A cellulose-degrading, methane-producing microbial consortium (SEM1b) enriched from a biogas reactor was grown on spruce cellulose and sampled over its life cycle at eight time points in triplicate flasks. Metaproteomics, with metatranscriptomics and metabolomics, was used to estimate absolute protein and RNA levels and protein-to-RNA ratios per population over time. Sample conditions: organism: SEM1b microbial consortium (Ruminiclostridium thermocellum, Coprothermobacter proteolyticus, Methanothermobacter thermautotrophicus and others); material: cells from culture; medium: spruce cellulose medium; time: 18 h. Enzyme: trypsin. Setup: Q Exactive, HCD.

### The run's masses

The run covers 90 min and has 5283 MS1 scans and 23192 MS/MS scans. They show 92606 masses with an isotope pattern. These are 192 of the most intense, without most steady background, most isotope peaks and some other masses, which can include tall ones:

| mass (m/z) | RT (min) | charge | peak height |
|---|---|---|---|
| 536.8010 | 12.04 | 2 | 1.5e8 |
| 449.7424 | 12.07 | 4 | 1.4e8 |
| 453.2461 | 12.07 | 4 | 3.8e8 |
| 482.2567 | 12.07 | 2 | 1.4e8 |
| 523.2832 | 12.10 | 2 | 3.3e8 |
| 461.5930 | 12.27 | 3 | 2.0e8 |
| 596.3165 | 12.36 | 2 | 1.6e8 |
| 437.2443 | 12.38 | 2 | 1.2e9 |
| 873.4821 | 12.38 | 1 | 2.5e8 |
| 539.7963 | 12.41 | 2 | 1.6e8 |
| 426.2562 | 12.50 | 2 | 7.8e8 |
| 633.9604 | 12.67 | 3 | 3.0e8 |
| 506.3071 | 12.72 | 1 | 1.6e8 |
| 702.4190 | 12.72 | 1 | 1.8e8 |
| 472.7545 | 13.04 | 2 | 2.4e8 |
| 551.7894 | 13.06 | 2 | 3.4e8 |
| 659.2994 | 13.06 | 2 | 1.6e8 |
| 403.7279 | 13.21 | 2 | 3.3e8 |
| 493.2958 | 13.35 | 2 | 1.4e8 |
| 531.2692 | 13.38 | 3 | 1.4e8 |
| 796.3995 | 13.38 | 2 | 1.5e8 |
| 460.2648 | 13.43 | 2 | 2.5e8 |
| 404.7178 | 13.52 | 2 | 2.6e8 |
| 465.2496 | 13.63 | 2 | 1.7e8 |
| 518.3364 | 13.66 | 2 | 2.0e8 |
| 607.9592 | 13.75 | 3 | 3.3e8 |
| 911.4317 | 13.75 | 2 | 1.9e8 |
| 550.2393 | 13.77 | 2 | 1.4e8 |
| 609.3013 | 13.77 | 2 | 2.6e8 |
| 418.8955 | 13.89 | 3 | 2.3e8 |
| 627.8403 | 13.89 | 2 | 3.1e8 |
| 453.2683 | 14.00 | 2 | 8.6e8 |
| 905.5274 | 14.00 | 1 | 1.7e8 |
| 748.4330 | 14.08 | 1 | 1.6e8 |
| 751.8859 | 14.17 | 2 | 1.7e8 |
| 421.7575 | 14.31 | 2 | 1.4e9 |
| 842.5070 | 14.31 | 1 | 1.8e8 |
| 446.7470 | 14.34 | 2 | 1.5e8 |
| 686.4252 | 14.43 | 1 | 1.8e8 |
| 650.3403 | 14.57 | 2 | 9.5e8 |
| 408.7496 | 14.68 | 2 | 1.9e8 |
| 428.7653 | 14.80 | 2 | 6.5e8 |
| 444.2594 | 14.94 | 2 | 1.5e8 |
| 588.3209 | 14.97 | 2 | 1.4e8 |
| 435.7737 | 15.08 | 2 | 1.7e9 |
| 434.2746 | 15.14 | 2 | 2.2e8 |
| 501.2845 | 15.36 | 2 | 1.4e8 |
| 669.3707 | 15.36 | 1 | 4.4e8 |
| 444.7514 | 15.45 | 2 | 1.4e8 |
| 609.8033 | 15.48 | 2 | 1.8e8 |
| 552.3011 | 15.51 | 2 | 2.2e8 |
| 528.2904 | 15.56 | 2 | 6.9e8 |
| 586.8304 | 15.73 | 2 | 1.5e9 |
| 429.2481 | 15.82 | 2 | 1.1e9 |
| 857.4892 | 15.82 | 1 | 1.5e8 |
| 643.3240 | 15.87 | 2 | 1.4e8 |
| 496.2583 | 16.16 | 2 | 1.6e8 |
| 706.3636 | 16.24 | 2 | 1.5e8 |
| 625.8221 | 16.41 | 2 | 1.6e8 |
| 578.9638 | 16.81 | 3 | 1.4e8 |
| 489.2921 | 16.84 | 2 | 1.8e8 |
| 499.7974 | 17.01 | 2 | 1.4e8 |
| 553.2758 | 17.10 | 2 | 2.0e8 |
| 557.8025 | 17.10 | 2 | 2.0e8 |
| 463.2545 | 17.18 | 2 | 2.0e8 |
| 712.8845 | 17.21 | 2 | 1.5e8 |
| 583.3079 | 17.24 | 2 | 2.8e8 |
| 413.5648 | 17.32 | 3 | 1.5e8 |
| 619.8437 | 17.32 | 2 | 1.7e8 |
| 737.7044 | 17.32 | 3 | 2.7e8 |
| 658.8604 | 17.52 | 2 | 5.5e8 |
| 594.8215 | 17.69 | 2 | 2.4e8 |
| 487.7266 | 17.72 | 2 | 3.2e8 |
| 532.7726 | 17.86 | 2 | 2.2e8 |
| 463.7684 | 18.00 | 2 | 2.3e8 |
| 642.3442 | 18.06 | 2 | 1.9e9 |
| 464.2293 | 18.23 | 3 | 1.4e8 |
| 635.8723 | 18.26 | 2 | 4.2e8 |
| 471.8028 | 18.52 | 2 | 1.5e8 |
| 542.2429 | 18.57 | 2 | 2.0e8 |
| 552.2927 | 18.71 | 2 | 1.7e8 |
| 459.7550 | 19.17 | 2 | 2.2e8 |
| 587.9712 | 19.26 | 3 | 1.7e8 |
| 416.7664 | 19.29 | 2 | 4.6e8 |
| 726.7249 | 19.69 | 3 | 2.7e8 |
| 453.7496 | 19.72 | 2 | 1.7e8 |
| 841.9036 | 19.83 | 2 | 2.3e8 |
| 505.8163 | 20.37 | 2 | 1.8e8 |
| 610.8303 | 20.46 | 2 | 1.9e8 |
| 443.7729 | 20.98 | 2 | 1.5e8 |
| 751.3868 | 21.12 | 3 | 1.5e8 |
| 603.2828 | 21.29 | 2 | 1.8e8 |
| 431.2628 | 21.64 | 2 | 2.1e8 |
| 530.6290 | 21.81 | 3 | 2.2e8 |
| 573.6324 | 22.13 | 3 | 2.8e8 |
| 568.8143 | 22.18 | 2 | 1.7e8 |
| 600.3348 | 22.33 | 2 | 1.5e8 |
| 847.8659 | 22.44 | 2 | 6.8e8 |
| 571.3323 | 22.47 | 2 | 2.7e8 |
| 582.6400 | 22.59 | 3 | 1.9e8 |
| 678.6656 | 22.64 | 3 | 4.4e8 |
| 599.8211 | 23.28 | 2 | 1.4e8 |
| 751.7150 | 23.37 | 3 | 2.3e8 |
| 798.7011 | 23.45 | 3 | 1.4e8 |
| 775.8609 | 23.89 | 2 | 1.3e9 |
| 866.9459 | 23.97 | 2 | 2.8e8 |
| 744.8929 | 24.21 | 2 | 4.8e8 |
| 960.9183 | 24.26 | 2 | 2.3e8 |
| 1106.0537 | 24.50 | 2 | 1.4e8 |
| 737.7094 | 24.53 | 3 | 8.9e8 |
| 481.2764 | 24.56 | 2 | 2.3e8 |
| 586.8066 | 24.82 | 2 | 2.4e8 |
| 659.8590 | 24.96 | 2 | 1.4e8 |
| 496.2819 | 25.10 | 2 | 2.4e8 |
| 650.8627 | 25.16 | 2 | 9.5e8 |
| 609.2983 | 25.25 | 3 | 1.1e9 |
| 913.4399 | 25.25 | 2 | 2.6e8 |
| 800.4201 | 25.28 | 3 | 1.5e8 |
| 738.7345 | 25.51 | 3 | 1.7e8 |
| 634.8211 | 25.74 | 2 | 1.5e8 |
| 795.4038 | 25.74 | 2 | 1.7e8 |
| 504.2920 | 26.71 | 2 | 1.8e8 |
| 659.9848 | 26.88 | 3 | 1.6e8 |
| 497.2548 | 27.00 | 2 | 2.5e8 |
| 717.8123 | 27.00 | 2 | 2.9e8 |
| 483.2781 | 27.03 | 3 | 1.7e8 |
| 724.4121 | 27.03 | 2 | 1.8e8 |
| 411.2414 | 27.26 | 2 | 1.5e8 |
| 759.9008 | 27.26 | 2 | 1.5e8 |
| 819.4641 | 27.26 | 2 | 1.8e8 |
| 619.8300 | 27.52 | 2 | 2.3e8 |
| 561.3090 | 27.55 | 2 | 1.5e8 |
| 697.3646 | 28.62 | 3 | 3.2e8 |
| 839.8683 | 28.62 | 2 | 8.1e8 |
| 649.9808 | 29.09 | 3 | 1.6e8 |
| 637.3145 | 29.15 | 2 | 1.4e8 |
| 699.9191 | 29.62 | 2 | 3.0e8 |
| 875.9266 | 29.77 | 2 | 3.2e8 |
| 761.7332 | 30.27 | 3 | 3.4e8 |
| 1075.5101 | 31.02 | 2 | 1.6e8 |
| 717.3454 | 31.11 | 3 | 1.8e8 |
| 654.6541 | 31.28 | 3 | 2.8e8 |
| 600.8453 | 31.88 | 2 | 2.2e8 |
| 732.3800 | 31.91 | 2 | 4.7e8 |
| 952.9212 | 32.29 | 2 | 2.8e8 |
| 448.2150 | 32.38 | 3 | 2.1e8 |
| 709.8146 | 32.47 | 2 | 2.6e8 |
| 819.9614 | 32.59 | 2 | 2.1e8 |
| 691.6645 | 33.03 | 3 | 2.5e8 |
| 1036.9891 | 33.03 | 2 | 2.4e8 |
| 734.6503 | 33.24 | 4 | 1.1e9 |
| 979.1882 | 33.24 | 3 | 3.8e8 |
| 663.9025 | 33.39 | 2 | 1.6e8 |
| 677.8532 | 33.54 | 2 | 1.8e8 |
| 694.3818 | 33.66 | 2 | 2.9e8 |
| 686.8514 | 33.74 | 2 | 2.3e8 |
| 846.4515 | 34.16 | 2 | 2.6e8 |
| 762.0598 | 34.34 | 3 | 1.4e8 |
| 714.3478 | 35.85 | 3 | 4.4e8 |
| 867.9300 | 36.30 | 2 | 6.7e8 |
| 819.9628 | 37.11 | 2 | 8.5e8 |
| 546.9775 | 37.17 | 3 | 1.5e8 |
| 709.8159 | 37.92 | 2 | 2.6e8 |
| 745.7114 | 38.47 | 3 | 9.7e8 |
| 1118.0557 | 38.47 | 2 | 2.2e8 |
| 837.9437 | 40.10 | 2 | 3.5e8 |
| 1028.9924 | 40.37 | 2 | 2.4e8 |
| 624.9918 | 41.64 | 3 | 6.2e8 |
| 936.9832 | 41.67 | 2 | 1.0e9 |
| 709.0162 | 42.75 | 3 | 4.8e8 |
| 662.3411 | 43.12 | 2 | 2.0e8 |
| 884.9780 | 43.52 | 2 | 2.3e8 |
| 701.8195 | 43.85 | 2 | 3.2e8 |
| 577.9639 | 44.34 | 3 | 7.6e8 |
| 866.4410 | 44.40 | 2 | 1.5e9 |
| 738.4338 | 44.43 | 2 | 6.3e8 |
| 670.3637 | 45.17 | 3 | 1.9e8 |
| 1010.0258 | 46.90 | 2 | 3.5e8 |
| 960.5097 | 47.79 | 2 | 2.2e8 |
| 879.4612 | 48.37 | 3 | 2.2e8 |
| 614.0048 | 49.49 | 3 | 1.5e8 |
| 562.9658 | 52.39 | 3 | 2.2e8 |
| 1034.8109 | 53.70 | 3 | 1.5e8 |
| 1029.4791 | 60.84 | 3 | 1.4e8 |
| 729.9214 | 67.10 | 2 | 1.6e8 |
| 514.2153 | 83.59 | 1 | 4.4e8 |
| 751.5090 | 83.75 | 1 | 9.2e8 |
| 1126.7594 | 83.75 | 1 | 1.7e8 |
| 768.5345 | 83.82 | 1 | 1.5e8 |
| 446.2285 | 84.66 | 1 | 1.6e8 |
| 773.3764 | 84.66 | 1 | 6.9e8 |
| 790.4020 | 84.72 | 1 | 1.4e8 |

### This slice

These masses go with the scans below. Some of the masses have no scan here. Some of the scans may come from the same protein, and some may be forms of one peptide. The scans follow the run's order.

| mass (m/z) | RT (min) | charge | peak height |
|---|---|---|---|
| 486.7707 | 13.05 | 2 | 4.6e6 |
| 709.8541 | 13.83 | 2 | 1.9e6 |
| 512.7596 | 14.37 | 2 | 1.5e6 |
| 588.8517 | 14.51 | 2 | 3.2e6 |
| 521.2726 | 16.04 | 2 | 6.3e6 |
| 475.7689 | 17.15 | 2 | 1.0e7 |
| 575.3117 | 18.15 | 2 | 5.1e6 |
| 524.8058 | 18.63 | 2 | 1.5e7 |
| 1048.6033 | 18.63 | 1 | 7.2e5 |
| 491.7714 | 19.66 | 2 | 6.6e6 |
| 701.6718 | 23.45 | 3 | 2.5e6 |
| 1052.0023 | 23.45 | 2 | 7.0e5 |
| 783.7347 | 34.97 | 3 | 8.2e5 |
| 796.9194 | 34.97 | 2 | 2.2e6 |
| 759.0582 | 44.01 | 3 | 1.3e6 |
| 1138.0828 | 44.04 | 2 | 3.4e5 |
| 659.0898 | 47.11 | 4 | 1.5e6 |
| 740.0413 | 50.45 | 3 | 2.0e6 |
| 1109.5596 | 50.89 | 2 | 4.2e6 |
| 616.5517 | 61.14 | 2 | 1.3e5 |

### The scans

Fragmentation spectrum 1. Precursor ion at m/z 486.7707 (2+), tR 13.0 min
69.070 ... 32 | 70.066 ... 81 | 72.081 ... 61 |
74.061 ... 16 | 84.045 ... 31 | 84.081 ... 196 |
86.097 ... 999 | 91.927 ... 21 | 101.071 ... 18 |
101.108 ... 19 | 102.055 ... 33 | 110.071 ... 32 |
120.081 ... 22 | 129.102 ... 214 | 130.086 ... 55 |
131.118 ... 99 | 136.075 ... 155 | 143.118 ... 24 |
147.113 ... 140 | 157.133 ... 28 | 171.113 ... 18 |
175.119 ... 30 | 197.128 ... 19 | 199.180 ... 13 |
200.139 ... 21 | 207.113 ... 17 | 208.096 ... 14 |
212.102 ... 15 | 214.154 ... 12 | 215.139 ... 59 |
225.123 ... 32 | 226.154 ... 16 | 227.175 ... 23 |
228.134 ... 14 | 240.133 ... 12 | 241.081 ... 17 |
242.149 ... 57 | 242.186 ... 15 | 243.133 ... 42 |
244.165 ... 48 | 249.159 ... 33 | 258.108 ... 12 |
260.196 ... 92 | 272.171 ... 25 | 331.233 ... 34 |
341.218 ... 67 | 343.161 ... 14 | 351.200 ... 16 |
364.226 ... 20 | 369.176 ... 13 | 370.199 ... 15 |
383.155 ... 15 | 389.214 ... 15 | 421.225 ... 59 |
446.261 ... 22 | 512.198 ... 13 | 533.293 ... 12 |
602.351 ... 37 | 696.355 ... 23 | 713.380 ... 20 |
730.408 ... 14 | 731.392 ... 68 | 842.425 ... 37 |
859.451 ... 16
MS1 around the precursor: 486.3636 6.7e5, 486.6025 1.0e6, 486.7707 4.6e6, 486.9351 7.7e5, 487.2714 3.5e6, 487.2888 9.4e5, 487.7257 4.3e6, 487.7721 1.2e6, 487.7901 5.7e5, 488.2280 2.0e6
Peptide call: IQEGVDALK
Assignment confidence: 0.98
Next best: -
From: Methylmalonyl-CoA carboxyltransferase 12S subunit (Transcarboxylase 12S subunit) (COPRO5265_0910, B5Y8Z4, Coprothermobacter proteolyticus)
Ion assignments:
72.081 Imm-V
84.045 Imm-E-H2O
84.081 Imm-K-NH3
86.097 Imm-L/I
101.071 Imm-Q
101.108 Imm-K
102.055 Imm-E
129.102 y1-H2O
130.086 y1-NH3
147.113 y1
214.154 a2
225.123 b2-NH3
242.149 b2
242.186 y2-H2O
258.108 internal QE
260.196 y2
331.233 y3
343.161 internal GVDA
421.225 y8-H2O²⁺
446.261 y4
602.351 y6
713.380 y7-H2O
731.392 y7
842.425 y8-NH3
859.451 y8

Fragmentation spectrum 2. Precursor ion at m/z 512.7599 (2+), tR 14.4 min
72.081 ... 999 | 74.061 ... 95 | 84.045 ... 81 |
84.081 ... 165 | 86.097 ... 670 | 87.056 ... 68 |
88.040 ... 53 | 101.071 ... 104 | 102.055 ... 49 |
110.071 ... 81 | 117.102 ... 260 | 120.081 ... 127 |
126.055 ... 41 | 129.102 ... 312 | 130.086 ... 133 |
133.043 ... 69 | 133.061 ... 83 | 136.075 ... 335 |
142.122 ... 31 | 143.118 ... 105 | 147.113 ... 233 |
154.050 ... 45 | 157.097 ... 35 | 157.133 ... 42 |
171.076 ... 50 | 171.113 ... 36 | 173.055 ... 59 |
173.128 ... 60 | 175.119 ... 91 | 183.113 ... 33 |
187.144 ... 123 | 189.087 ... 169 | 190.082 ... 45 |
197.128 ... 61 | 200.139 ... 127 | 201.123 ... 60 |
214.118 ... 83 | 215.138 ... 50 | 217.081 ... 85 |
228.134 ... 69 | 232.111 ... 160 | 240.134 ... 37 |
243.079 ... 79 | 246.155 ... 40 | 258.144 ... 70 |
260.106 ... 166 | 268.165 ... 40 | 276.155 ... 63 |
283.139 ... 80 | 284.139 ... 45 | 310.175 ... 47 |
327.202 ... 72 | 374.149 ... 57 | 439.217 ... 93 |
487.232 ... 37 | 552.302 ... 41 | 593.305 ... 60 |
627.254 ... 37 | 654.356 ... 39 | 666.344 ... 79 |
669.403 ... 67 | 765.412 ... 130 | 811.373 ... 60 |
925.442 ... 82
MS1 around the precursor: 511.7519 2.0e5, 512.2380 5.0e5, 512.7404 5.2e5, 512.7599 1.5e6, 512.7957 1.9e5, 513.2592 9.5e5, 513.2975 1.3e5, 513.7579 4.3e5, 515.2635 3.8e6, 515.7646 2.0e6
Peptide call: VC[+57.0215]VNLYEK
Assignment confidence: 0.99
Next best: -
From: GumN family protein (Cthe_2676, A3DIU6, Acetivibrio thermocellus)
Ion assignments:
72.081 Imm-V
84.045 Imm-E-H2O
84.081 Imm-K-NH3
86.097 Imm-L/I
87.056 Imm-N
102.055 Imm-E
129.102 y1-H2O
130.086 y1-NH3
133.043 Imm-C(cam)
136.075 Imm-Y
147.113 y1
200.139 internal NL-CO
214.118 internal VN
228.134 internal NL
232.111 a2
258.144 y2-H2O
260.106 b2
276.155 y2
327.202 internal VNL
374.149 internal C[+57.0215]VN
439.217 y3
487.232 internal C[+57.0215]VNL
552.302 y4
666.344 y5
765.412 y6
925.442 y7

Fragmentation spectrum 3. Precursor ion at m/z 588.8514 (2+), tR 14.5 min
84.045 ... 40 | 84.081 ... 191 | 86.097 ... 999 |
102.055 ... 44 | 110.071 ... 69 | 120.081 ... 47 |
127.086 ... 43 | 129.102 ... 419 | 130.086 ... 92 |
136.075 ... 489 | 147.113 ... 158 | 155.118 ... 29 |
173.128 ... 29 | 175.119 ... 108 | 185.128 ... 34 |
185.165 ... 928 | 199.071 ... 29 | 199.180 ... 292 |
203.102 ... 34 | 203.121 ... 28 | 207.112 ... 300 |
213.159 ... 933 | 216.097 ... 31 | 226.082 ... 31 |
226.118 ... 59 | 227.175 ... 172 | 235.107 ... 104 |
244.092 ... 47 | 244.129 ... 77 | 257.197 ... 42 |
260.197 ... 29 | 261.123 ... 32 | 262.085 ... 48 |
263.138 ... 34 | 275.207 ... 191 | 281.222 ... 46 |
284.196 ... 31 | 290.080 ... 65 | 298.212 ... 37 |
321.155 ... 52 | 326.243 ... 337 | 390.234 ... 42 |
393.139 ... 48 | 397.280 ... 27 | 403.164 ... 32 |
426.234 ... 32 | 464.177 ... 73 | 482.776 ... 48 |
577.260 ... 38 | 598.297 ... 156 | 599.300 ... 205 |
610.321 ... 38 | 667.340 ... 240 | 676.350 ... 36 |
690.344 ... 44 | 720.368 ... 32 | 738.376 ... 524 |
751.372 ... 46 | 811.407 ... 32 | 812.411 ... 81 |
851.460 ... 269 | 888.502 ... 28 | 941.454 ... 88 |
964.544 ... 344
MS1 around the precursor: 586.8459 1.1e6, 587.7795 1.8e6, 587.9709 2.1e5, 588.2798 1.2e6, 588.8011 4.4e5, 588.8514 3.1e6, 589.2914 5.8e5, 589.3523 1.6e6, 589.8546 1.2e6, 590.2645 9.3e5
Peptide call: VILIAGGYDKK
Assignment confidence: 0.99
Next best: -
From: UDP-N-acetylmuramoylalanine--D-glutamate ligase (murD, A3DE94, Acetivibrio thermocellus)
Ion assignments:
84.081 Imm-K-NH3
86.097 Imm-L/I
129.102 y1-H2O
130.086 y1-NH3
136.075 Imm-Y
147.113 y1
185.128 internal IA
185.165 a2
199.180 internal IL-CO
213.159 b2
227.175 internal IL
244.129 internal DK
257.197 y2-H2O
275.207 y2
298.212 internal LIA
326.243 b3
390.234 y3
393.139 internal GGYD
426.234 y8²⁺
482.776 y9²⁺
610.321 y5
667.340 y6
720.368 y7-H2O
738.376 y7
851.460 y8
964.544 y9

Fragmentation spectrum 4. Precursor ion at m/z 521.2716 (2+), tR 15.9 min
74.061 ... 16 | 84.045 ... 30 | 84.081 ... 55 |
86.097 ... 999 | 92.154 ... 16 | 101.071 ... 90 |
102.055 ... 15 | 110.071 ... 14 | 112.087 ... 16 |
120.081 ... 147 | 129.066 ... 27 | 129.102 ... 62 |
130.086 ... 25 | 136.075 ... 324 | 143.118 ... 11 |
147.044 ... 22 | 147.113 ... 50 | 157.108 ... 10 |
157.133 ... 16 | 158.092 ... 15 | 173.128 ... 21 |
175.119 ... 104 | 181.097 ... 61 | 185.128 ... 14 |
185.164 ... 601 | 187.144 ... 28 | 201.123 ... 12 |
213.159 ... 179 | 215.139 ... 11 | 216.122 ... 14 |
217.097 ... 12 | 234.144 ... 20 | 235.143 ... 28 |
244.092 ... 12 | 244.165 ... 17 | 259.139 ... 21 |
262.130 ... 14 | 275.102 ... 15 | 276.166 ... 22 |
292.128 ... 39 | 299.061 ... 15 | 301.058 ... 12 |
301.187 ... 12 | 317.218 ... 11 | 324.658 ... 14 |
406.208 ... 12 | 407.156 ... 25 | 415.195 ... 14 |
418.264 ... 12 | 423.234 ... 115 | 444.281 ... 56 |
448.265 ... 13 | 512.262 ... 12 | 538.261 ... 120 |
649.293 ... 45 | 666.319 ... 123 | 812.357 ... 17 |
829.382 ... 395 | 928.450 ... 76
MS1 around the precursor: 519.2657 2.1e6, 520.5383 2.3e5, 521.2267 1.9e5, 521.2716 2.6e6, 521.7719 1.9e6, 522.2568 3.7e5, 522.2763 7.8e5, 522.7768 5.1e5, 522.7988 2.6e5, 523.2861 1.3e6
Peptide call: IVYQDFTR
Assignment confidence: 0.99
Next best: -
From: 2,3-bisphosphoglycerate-independent phosphoglycerate mutase (pgm, U4Q9C2, Tepidanaerobacter acetatoxydans)
Ion assignments:
74.061 Imm-T
84.045 Imm-Q-NH3
86.097 Imm-L/I
101.071 Imm-Q
112.087 Imm-R-NH3
120.081 Imm-F
136.075 Imm-Y
157.108 y1-H2O
158.092 y1-NH3
175.119 y1
185.164 a2
213.159 b2
244.092 internal QD
259.139 y2-NH3
276.166 y2
292.128 internal YQ
324.658 y5-H2O²⁺
406.208 y3-NH3
407.156 internal YQD
415.195 y6²⁺
423.234 y3
512.262 precursor-H2O²⁺
538.261 y4
649.293 y5-NH3
666.319 y5
812.357 y6-NH3
829.382 y6
928.450 y7

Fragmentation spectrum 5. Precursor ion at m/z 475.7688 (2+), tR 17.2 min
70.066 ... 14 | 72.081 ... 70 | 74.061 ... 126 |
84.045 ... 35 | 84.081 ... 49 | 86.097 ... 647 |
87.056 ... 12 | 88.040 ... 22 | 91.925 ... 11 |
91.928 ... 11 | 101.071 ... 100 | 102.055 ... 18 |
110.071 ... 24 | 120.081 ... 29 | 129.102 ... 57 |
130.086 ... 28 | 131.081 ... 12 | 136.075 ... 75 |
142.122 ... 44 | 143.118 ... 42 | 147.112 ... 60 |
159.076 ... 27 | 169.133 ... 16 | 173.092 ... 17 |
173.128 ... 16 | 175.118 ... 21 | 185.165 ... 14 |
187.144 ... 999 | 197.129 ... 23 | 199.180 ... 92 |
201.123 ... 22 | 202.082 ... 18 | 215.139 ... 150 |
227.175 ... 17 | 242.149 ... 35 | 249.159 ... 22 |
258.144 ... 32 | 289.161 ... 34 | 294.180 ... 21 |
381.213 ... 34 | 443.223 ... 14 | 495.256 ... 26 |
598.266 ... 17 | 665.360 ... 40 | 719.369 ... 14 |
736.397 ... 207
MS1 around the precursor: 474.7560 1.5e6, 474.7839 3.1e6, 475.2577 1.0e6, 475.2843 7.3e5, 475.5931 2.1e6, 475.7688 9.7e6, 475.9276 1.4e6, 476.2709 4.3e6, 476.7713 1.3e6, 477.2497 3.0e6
Peptide call: TIAGLNSFK
Assignment confidence: 0.99
Next best: -
From: UDP-N-acetylmuramoylalanine--D-glutamate ligase (murD, A3DE94, Acetivibrio thermocellus)
Ion assignments:
74.061 a1
84.081 Imm-K-NH3
86.097 Imm-L/I
87.056 Imm-N
120.081 Imm-F
129.102 y1-H2O
130.086 y1-NH3
147.112 y1
187.144 a2
197.129 b2-H2O
202.082 internal NS
215.139 b2
242.149 internal IAG
294.180 y2
381.213 y3
495.256 y4
665.360 y6
719.369 y7-NH3
736.397 y7

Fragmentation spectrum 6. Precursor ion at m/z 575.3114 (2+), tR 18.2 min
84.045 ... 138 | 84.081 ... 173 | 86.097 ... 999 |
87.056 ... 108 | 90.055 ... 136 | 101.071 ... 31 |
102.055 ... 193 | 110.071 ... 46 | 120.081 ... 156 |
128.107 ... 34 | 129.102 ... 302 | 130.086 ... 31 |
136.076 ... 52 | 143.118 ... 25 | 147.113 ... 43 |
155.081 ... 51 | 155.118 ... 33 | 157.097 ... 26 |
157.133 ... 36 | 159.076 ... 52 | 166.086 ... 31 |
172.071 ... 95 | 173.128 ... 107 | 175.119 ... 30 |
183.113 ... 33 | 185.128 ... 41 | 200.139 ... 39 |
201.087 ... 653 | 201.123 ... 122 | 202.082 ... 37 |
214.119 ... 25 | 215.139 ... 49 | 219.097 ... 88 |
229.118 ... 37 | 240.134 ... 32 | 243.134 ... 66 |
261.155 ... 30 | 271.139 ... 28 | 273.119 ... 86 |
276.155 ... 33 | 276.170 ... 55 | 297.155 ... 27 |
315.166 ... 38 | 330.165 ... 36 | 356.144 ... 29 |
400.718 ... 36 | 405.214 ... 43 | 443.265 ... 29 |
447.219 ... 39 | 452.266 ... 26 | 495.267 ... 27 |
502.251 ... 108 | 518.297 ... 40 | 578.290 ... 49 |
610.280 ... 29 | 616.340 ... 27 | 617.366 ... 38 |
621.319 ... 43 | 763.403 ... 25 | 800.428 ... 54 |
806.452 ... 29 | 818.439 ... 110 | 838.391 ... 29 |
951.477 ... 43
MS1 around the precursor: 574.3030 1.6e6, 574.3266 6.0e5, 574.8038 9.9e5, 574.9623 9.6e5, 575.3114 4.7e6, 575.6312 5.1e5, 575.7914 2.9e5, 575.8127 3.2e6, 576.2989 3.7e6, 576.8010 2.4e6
Peptide call: FKEIVNSIEA
Assignment confidence: 0.99
Next best: -
From: UDP-N-acetylmuramoylalanine--D-glutamate ligase (murD, A3DE94, Acetivibrio thermocellus)
Ion assignments:
84.045 Imm-E-H2O
84.081 Imm-K-NH3
86.097 Imm-L/I
87.056 Imm-N
90.055 y1
102.055 Imm-E
120.081 Imm-F
173.128 internal SI-CO
183.113 internal SI-H2O
201.087 y2-H2O
201.123 internal SI
202.082 internal NS
214.119 internal VN
215.139 internal EI-CO
219.097 y2
243.134 internal EI
276.170 b2
297.155 internal NSI-H2O
315.166 internal NSI
330.165 internal SIE
400.718 b7-H2O²⁺
405.214 b3
518.297 b4
617.366 b5
800.428 b7-H2O
818.439 b7

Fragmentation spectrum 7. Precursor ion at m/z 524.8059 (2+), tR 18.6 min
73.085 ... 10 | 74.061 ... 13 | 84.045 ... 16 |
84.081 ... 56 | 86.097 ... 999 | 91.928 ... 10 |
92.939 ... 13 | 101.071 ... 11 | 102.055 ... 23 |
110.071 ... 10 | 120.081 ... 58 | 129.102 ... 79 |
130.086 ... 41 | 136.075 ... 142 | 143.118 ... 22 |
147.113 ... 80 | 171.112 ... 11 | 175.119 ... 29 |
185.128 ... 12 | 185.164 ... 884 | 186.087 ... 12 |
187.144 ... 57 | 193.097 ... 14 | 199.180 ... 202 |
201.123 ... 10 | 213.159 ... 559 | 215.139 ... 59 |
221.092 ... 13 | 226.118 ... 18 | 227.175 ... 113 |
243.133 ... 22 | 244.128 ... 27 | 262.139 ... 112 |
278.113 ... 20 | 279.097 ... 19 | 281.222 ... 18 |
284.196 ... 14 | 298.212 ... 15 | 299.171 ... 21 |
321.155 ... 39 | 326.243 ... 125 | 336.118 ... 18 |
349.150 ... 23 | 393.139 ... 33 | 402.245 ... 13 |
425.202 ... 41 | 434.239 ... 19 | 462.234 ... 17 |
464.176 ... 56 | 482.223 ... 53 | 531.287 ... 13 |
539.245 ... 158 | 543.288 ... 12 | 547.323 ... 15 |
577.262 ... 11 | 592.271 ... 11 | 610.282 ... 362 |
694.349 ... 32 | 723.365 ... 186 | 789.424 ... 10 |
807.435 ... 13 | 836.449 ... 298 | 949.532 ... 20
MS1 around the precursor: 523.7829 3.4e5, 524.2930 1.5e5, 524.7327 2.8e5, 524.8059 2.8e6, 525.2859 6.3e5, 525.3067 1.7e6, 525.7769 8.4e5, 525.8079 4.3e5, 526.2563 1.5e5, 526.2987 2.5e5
Compared with scan 3, the neutral mass is about 128.09 Da lighter. Shared peaks include that scan's b2, b3 and y1. Shifted by that mass: scan 3's y3 to 262.139 (y2 here), y5 to 482.223 (y4 here), y6 to 539.245 (y5 here), y7 to 610.282 (y6 here), y8 to 723.365 (y7 here).
Peptide call: VILIAGGYDK
Assignment confidence: 0.99
Next best: -
From: UDP-N-acetylmuramoylalanine--D-glutamate ligase (murD, A3DE94, Acetivibrio thermocellus)
Ion assignments:
84.081 Imm-K-NH3
86.097 Imm-L/I
129.102 y1-H2O
130.086 y1-NH3
136.075 Imm-Y
147.113 y1
185.128 internal IA
185.164 a2
186.087 internal AGG
193.097 internal GY-CO
199.180 internal IL-CO
213.159 b2
221.092 internal GY
227.175 internal IL
244.128 y2-H2O
262.139 y2
278.113 internal GGY
279.097 internal YD
298.212 internal LIA
299.171 internal IAGG
326.243 b3
336.118 internal GYD
349.150 internal AGGY
393.139 internal GGYD
425.202 y3
482.223 y4
539.245 y5
592.271 y6-H2O
610.282 y6
723.365 y7
836.449 y8
949.532 y9
Probably mixed in: ELIYEINR/2 at m/z 525.29, with y1 175.119, b2 243.133, y3 402.245, y4 531.287, y5 694.349, y6 807.435

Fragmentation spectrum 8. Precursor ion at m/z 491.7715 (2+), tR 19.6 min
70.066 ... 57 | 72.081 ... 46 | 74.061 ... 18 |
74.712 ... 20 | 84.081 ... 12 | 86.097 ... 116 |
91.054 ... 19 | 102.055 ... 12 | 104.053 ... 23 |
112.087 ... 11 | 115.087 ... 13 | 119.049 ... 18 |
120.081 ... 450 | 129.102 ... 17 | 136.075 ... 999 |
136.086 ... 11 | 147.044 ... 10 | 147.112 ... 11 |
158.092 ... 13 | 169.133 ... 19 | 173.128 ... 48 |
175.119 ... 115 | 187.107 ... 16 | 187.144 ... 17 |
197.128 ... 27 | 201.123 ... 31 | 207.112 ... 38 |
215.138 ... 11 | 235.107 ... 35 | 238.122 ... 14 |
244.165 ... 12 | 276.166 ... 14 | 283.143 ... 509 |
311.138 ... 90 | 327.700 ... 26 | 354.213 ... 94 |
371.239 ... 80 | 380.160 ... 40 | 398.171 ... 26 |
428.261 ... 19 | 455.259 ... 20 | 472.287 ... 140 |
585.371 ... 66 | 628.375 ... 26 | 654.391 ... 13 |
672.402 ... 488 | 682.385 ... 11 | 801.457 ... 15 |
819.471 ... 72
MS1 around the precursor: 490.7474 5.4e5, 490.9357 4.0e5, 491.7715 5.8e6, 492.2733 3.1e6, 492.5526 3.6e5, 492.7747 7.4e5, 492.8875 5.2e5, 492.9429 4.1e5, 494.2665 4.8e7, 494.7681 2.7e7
Peptide call: YFSITPVR
Assignment confidence: 0.99
Next best: -
From: Coenzyme F420 hydrogenase subunit alpha (frhA, P19496, Methanothermobacter thermautotrophicus)
Ion assignments:
70.066 Imm-P
72.081 Imm-V
74.061 Imm-T
86.097 Imm-L/I
112.087 Imm-R-NH3
120.081 Imm-F
136.075 Imm-Y
158.092 y1-NH3
169.133 internal PV-CO
173.128 internal SI-CO
175.119 y1
187.144 internal IT-CO
197.128 internal PV
201.123 internal SI
207.112 internal FS-CO
215.138 internal IT
235.107 internal FS
283.143 a2
311.138 b2
327.700 y6-H2O²⁺
354.213 y3-NH3
371.239 y3
380.160 b3-H2O
398.171 b3
455.259 y4-NH3
472.287 y4
585.371 y5
654.391 y6-H2O
672.402 y6
801.457 y7-H2O
819.471 y7

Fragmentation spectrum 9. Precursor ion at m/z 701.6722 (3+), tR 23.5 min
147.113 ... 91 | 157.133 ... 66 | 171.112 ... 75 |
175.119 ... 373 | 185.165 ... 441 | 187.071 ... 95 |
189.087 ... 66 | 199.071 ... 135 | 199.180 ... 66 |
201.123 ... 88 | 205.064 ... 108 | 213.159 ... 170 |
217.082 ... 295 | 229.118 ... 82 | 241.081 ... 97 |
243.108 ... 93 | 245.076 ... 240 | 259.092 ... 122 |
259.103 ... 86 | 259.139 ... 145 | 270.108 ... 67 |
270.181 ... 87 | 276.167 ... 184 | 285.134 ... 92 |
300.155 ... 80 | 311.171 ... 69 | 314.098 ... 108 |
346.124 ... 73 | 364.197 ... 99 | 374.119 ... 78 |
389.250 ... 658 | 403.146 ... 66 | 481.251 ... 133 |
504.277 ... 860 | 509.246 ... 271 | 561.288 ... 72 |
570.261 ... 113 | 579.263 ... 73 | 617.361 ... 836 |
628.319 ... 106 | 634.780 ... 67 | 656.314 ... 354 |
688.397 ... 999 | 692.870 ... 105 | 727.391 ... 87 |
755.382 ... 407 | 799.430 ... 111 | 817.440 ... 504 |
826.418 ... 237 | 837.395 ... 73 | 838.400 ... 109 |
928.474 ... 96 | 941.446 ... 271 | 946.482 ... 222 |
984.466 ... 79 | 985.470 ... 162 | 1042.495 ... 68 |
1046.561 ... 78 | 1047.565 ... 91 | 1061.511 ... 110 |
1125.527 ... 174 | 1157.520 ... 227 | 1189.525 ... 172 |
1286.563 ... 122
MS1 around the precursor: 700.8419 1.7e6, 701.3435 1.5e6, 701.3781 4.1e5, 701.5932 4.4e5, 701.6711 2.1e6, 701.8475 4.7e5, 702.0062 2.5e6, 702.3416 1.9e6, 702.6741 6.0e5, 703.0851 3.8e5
Peptide call: SGNIHFVADTDEEAIDLTR
Assignment confidence: 0.99
Next best: -
From: Methylmalonyl-CoA carboxyltransferase 12S subunit (Transcarboxylase 12S subunit) (COPRO5265_0910, B5Y8Z4, Coprothermobacter proteolyticus)
Ion assignments:
171.112 internal VA
175.119 y1
187.071 internal AD
189.087 internal DT-CO
199.071 internal DT-H2O
201.123 internal ID-CO
217.082 internal DT
229.118 internal ID
241.081 internal EE-H2O
245.076 internal DE
259.092 internal EE
259.103 b3
259.139 y2-NH3
276.167 y2
285.134 internal HF
300.155 internal AID
346.124 internal TDE
374.119 internal DEE
389.250 y3
403.146 internal ADTD
481.251 a5
504.277 y4
509.246 b5
570.261 b11-H2O²⁺
579.263 b11²⁺
617.361 y5
628.319 a6
634.780 b12-H2O²⁺
656.314 b6
688.397 y6
727.391 a7
755.382 b7
799.430 y7-H2O
817.440 y7
826.418 b8
928.474 y8-H2O
941.446 b9
946.482 y8
1042.495 b10
1061.511 y9
1157.520 b11
1286.563 b12
Probably mixed in: LVGM[+15.9949]FFEGEVEK/2 at m/z 700.84, with y1 147.113, b2 213.159, b3 270.181, y5 561.288, y7 837.395, y8 984.466, b10 1125.527

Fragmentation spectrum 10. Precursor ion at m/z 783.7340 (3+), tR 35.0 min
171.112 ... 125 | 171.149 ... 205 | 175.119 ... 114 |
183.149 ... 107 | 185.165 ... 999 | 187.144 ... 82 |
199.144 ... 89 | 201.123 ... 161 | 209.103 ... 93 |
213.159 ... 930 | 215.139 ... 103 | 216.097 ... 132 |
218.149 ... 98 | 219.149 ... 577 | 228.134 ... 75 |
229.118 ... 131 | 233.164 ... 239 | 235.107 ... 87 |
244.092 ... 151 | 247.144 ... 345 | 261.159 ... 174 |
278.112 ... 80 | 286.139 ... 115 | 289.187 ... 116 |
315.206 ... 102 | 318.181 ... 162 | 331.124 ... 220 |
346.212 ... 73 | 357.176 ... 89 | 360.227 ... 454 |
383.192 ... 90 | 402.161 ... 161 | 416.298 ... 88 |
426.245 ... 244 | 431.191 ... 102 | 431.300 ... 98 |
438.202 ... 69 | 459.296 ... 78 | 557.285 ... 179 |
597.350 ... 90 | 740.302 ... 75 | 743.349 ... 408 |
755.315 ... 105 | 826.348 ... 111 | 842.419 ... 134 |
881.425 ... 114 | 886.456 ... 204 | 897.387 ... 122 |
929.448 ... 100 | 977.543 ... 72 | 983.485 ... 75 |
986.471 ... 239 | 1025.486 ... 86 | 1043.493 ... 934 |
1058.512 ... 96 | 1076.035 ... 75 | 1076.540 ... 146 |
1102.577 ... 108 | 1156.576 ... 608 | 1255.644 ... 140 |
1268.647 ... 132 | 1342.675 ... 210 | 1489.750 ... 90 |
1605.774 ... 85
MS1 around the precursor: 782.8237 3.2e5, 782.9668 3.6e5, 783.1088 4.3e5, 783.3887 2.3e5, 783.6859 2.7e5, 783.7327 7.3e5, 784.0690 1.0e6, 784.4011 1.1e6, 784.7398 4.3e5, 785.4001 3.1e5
Peptide call: LVFVASQDFSVLGGSVGEMHAAK
Assignment confidence: 0.99
Next best: -
From: Methylmalonyl-CoA carboxyltransferase 12S subunit (Transcarboxylase 12S subunit) (COPRO5265_0910, B5Y8Z4, Coprothermobacter proteolyticus)
Ion assignments:
171.112 internal VA
185.165 a2
201.123 y2-NH3
209.103 internal HA
213.159 b2
216.097 internal SQ
218.149 y2
219.149 internal VF-CO
228.134 internal LGG
235.107 internal FS
244.092 internal QD
247.144 internal VF
286.139 internal VGE
289.187 y3
318.181 internal FVA
331.124 internal SQD
346.212 internal VFV
360.227 b3
402.161 internal ASQD
426.245 y4
431.300 a4
459.296 b4
557.285 y5
743.349 y7
842.419 y8
929.448 y9
986.471 y10
1025.486 y11-H2O
1043.493 y11
1076.540 b10-H2O
1156.576 y12
1255.644 y13
1342.675 y14
1489.750 y15

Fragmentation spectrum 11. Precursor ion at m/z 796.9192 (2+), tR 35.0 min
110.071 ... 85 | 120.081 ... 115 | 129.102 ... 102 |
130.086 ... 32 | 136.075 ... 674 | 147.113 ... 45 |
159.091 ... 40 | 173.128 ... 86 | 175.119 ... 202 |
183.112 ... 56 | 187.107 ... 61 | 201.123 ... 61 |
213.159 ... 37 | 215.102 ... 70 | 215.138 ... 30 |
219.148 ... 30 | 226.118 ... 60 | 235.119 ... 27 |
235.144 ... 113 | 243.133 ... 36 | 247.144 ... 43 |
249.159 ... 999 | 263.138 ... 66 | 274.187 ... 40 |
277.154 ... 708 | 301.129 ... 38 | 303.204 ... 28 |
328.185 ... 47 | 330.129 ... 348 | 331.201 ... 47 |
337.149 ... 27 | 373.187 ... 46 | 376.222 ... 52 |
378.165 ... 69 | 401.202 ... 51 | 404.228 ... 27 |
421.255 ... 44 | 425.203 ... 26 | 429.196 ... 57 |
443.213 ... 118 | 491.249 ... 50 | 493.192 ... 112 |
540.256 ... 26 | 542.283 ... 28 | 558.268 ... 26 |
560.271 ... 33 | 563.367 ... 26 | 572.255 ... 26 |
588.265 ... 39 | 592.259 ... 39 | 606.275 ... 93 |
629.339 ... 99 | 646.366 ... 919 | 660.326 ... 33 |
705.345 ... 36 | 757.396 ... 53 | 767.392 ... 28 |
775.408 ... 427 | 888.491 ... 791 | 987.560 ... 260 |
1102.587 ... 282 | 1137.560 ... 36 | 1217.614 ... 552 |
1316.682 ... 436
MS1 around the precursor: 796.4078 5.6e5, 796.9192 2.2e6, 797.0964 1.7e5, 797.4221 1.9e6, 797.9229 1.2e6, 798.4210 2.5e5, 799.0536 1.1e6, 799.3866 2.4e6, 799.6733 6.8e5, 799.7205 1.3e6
Peptide call: LYVDDVIEPQFVR
Assignment confidence: 0.99
Next best: -
From: Methylmalonyl-CoA carboxyltransferase 12S subunit (Transcarboxylase 12S subunit) (COPRO5265_0910, B5Y8Z4, Coprothermobacter proteolyticus)
Ion assignments:
120.081 Imm-F
136.075 Imm-Y
175.119 y1
187.107 internal VD-CO
213.159 internal VI
215.102 internal VD
215.138 internal IE-CO
219.148 internal FV-CO
226.118 internal PQ
235.144 internal YV-CO
243.133 internal IE
247.144 internal FV
249.159 a2
263.138 internal YV
274.187 y2
277.154 b2
328.185 internal DVI
330.129 internal VDD
373.187 internal PQF
376.222 b3
378.165 internal YVD
404.228 y3-NH3
421.255 y3
429.196 internal VDDV
443.213 internal DDVI
491.249 b4
493.192 internal YVDD
588.265 b5-H2O
606.275 b5
629.339 y5-NH3
646.366 y5
705.345 b6
757.396 y6-H2O
775.408 y6
888.491 y7
987.560 y8
1102.587 y9
1217.614 y10
1316.682 y11

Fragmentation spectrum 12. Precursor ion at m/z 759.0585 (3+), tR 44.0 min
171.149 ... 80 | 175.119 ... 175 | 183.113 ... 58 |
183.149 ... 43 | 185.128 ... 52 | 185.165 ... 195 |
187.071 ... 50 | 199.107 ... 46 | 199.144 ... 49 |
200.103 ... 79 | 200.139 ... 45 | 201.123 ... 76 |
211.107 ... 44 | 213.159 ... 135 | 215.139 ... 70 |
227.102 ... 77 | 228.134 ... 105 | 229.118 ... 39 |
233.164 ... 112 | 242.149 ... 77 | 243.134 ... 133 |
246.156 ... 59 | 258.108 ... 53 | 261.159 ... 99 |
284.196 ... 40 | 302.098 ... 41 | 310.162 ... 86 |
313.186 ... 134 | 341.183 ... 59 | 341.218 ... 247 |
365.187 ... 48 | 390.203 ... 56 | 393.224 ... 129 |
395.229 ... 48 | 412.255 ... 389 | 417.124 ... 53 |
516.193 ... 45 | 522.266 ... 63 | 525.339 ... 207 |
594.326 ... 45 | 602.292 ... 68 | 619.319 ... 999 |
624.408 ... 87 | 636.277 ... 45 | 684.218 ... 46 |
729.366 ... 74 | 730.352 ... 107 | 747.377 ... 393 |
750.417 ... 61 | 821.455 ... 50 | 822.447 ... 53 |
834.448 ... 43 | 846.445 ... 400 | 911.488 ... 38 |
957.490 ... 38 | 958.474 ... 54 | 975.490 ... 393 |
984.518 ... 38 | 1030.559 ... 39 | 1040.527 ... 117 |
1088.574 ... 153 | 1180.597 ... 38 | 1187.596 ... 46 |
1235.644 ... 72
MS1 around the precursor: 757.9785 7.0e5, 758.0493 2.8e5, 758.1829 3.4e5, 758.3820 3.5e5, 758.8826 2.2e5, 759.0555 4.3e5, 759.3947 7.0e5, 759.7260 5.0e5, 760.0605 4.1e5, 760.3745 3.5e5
Peptide call: VIQAIVDDGEFLEVQPEFAR
Assignment confidence: 0.99
Next best: -
From: Methylmalonyl-CoA carboxyltransferase 12S subunit (Transcarboxylase 12S subunit) (COPRO5265_0910, B5Y8Z4, Coprothermobacter proteolyticus)
Ion assignments:
175.119 y1
185.128 internal AI
185.165 a2
187.071 internal GE
199.107 internal PE-CO
200.103 internal QA
200.139 internal VQ-CO
201.123 internal EV-CO
211.107 internal EV-H2O
213.159 b2
215.139 internal LE-CO
227.102 internal PE
228.134 internal VQ
229.118 internal EV
233.164 internal FL-CO
242.149 internal IQ
243.134 internal LE
246.156 y2
261.159 internal FL
284.196 internal AIV
302.098 internal DGE
310.162 y5²⁺
313.186 internal IQA
341.218 b3
365.187 y6-H2O²⁺
390.203 internal EFL
393.224 y3
395.229 b4-NH3
412.255 b4
417.124 internal DDGE
522.266 y4
525.339 b5
602.292 y5-NH3
619.319 y5
624.408 b6
729.366 y6-H2O
730.352 y6-NH3
747.377 y6
846.445 y7
911.488 b9
975.490 y8
1040.527 b10
1088.574 y9
1187.596 b11
1235.644 y10

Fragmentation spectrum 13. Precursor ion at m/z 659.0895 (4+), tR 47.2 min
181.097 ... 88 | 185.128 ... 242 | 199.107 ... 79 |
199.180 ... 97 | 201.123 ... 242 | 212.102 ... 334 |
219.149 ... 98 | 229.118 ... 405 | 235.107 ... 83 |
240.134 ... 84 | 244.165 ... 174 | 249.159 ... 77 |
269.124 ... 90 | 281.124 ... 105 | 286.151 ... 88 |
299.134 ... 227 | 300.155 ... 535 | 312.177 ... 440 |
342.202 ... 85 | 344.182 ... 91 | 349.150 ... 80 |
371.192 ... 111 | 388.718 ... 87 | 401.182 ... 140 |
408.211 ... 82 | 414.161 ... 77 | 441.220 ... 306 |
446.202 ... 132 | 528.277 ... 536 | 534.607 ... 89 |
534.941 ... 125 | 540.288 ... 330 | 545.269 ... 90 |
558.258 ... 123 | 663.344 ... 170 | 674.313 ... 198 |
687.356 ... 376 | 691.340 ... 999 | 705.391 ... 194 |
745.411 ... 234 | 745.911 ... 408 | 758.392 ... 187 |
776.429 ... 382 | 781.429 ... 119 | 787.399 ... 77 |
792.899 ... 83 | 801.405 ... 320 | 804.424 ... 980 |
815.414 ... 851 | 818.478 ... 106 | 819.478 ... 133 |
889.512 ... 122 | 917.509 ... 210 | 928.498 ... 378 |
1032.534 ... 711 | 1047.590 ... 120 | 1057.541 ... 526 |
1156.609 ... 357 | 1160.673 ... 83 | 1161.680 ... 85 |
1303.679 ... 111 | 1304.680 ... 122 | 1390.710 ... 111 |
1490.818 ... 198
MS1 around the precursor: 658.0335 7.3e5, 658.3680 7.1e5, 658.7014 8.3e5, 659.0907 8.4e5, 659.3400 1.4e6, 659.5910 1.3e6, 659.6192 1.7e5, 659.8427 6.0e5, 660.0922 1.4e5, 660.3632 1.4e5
Peptide call: ERIEYLLDPNSFVELGAFVEHR
Assignment confidence: 0.98
Next best: -
From: Methylmalonyl-CoA carboxyltransferase 12S subunit (Transcarboxylase 12S subunit) (COPRO5265_0910, B5Y8Z4, Coprothermobacter proteolyticus)
Ion assignments:
201.123 internal LD-CO
212.102 internal PN
229.118 internal LD
235.107 internal SF
269.124 b2-NH3
281.124 internal PNS-H2O
286.151 b2
299.134 internal PNS
300.155 internal ELG
312.177 y2
342.202 internal LLD
344.182 y5²⁺
349.150 internal NSF
371.192 internal ELGA
408.211 y7²⁺
414.161 internal DPNS
441.220 y3
446.202 internal PNSF
528.277 b4
534.607 y14³⁺
534.941 y14³⁺ iso1
540.288 y4
545.269 internal PNSFV
663.344 a5
674.313 b5-NH3
687.356 y5
691.340 b5
758.392 y6
776.429 a6
787.399 b6-NH3
792.899 y14-NH3²⁺
801.405 y14²⁺
804.424 b6
815.414 y7
889.512 a7
917.509 b7
928.498 y8
1032.534 b8
1057.541 y9
1156.609 y10
1303.679 y11
1304.680 y11 iso1
1390.710 y12

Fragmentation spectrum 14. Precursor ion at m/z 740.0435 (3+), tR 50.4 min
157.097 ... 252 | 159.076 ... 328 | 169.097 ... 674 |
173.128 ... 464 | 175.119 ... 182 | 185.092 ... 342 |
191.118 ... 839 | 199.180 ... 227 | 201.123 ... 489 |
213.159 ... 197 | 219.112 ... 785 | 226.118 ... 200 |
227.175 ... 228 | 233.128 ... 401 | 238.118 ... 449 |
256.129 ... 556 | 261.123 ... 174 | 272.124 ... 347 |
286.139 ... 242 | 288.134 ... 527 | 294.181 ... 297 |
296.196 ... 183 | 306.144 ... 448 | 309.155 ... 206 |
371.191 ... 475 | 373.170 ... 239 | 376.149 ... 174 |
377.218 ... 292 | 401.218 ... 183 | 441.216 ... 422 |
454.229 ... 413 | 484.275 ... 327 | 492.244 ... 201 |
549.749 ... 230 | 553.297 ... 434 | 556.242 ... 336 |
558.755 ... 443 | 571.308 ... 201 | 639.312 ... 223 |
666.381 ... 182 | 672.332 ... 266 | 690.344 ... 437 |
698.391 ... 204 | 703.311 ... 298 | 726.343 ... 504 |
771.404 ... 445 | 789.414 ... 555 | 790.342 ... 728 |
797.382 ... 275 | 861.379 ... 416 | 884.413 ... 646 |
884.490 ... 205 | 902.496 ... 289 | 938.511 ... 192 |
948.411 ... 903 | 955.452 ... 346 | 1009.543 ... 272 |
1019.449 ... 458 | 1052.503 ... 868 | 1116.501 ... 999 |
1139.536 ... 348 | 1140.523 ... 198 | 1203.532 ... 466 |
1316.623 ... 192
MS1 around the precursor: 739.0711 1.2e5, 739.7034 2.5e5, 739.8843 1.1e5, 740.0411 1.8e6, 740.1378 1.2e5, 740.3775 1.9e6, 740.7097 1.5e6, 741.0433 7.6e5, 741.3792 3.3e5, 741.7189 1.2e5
Peptide call: no confident match

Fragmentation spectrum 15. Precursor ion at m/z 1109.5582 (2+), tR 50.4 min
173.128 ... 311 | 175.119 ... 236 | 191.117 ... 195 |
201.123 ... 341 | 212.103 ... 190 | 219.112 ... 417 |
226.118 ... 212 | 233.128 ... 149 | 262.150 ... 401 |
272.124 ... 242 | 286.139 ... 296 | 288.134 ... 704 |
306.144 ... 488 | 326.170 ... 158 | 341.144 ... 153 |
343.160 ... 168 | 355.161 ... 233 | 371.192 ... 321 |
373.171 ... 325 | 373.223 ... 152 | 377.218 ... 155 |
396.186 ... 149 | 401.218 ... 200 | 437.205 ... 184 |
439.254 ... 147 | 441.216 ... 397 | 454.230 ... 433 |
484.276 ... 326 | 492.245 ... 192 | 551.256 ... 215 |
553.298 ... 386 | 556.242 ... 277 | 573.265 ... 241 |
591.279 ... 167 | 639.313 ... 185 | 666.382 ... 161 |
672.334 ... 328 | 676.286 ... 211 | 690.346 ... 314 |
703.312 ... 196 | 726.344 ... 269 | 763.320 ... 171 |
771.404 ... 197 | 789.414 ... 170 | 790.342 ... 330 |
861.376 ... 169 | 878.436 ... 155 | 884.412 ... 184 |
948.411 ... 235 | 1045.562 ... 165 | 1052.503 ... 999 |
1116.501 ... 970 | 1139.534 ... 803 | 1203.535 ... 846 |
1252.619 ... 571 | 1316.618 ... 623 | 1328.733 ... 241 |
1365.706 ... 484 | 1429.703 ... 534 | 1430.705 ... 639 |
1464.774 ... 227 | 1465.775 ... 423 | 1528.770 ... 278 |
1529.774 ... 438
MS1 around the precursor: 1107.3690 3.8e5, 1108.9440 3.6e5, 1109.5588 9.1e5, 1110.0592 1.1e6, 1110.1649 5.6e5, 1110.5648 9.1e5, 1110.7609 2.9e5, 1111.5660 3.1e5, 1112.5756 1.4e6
Peptide call: none found

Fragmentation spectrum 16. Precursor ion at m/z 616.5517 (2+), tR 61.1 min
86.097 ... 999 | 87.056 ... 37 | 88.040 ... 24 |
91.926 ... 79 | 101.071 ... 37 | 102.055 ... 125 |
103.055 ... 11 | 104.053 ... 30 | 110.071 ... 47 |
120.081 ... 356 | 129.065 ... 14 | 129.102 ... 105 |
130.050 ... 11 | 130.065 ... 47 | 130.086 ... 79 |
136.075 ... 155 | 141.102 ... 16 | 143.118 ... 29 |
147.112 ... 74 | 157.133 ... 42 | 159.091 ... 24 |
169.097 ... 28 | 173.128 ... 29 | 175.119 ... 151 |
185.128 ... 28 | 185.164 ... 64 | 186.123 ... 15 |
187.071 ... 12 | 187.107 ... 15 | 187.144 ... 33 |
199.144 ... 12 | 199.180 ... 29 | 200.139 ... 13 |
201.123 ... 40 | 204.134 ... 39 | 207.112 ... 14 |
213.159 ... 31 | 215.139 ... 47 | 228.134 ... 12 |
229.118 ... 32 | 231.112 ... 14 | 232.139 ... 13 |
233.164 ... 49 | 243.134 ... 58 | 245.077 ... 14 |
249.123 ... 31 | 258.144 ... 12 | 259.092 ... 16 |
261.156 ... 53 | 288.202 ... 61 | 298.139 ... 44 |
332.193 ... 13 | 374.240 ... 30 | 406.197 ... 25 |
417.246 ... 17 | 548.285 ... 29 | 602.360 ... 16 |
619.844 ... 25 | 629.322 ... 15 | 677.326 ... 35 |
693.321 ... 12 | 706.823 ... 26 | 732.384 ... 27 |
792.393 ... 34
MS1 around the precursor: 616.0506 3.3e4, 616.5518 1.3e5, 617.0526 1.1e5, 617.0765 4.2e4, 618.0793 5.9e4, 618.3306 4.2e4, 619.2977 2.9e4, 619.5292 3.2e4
Peptide call: unidentified

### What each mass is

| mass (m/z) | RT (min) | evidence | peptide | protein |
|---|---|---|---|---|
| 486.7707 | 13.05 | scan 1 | IQEGVDALK | Methylmalonyl-CoA carboxyltransferase 12S subunit (Transcarboxylase 12S subunit) (B5Y8Z4) |
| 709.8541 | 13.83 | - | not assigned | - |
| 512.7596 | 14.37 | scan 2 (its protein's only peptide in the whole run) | VC[+57.0215]VNLYEK | GumN family protein (A3DIU6) (rests on one peptide) |
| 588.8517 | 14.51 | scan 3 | VILIAGGYDKK | murD |
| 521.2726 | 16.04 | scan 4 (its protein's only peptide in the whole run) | IVYQDFTR | pgm (rests on one peptide) |
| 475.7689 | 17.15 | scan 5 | TIAGLNSFK | murD |
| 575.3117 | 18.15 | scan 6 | FKEIVNSIEA | murD |
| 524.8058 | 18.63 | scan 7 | VILIAGGYDK | murD |
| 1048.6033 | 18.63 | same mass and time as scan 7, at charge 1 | VILIAGGYDK | murD |
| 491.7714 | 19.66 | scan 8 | YFSITPVR | frhA |
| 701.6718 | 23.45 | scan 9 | SGNIHFVADTDEEAIDLTR | Methylmalonyl-CoA carboxyltransferase 12S subunit (Transcarboxylase 12S subunit) (B5Y8Z4) |
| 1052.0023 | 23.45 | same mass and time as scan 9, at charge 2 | SGNIHFVADTDEEAIDLTR | Methylmalonyl-CoA carboxyltransferase 12S subunit (Transcarboxylase 12S subunit) (B5Y8Z4) |
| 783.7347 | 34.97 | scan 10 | LVFVASQDFSVLGGSVGEMHAAK | Methylmalonyl-CoA carboxyltransferase 12S subunit (Transcarboxylase 12S subunit) (B5Y8Z4) |
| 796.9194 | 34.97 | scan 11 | LYVDDVIEPQFVR | Methylmalonyl-CoA carboxyltransferase 12S subunit (Transcarboxylase 12S subunit) (B5Y8Z4) |
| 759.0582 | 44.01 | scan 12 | VIQAIVDDGEFLEVQPEFAR | Methylmalonyl-CoA carboxyltransferase 12S subunit (Transcarboxylase 12S subunit) (B5Y8Z4) |
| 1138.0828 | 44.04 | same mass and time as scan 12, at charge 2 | VIQAIVDDGEFLEVQPEFAR | Methylmalonyl-CoA carboxyltransferase 12S subunit (Transcarboxylase 12S subunit) (B5Y8Z4) |
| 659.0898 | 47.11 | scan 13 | ERIEYLLDPNSFVELGAFVEHR | Methylmalonyl-CoA carboxyltransferase 12S subunit (Transcarboxylase 12S subunit) (B5Y8Z4) |
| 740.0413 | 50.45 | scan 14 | not assigned | - |
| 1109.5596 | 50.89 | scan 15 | not assigned | - |
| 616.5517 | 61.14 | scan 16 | not assigned | - |

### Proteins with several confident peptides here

- Scans 1, 9, 10, 11, 12 and 13: 6 peptides of Methylmalonyl-CoA carboxyltransferase 12S subunit (Transcarboxylase 12S subunit) (COPRO5265_0910, B5Y8Z4, Coprothermobacter proteolyticus). These scans cover residues 39-60, 87-109, 135-143, 222-240, 287-306 and 476-488 of its 514 residues.
- Scans 3, 5, 6 and 7: 4 peptides of UDP-N-acetylmuramoylalanine--D-glutamate ligase (murD, A3DE94, Acetivibrio thermocellus). These scans cover residues 345-353, 356-366 and 457-466 of its 466 residues.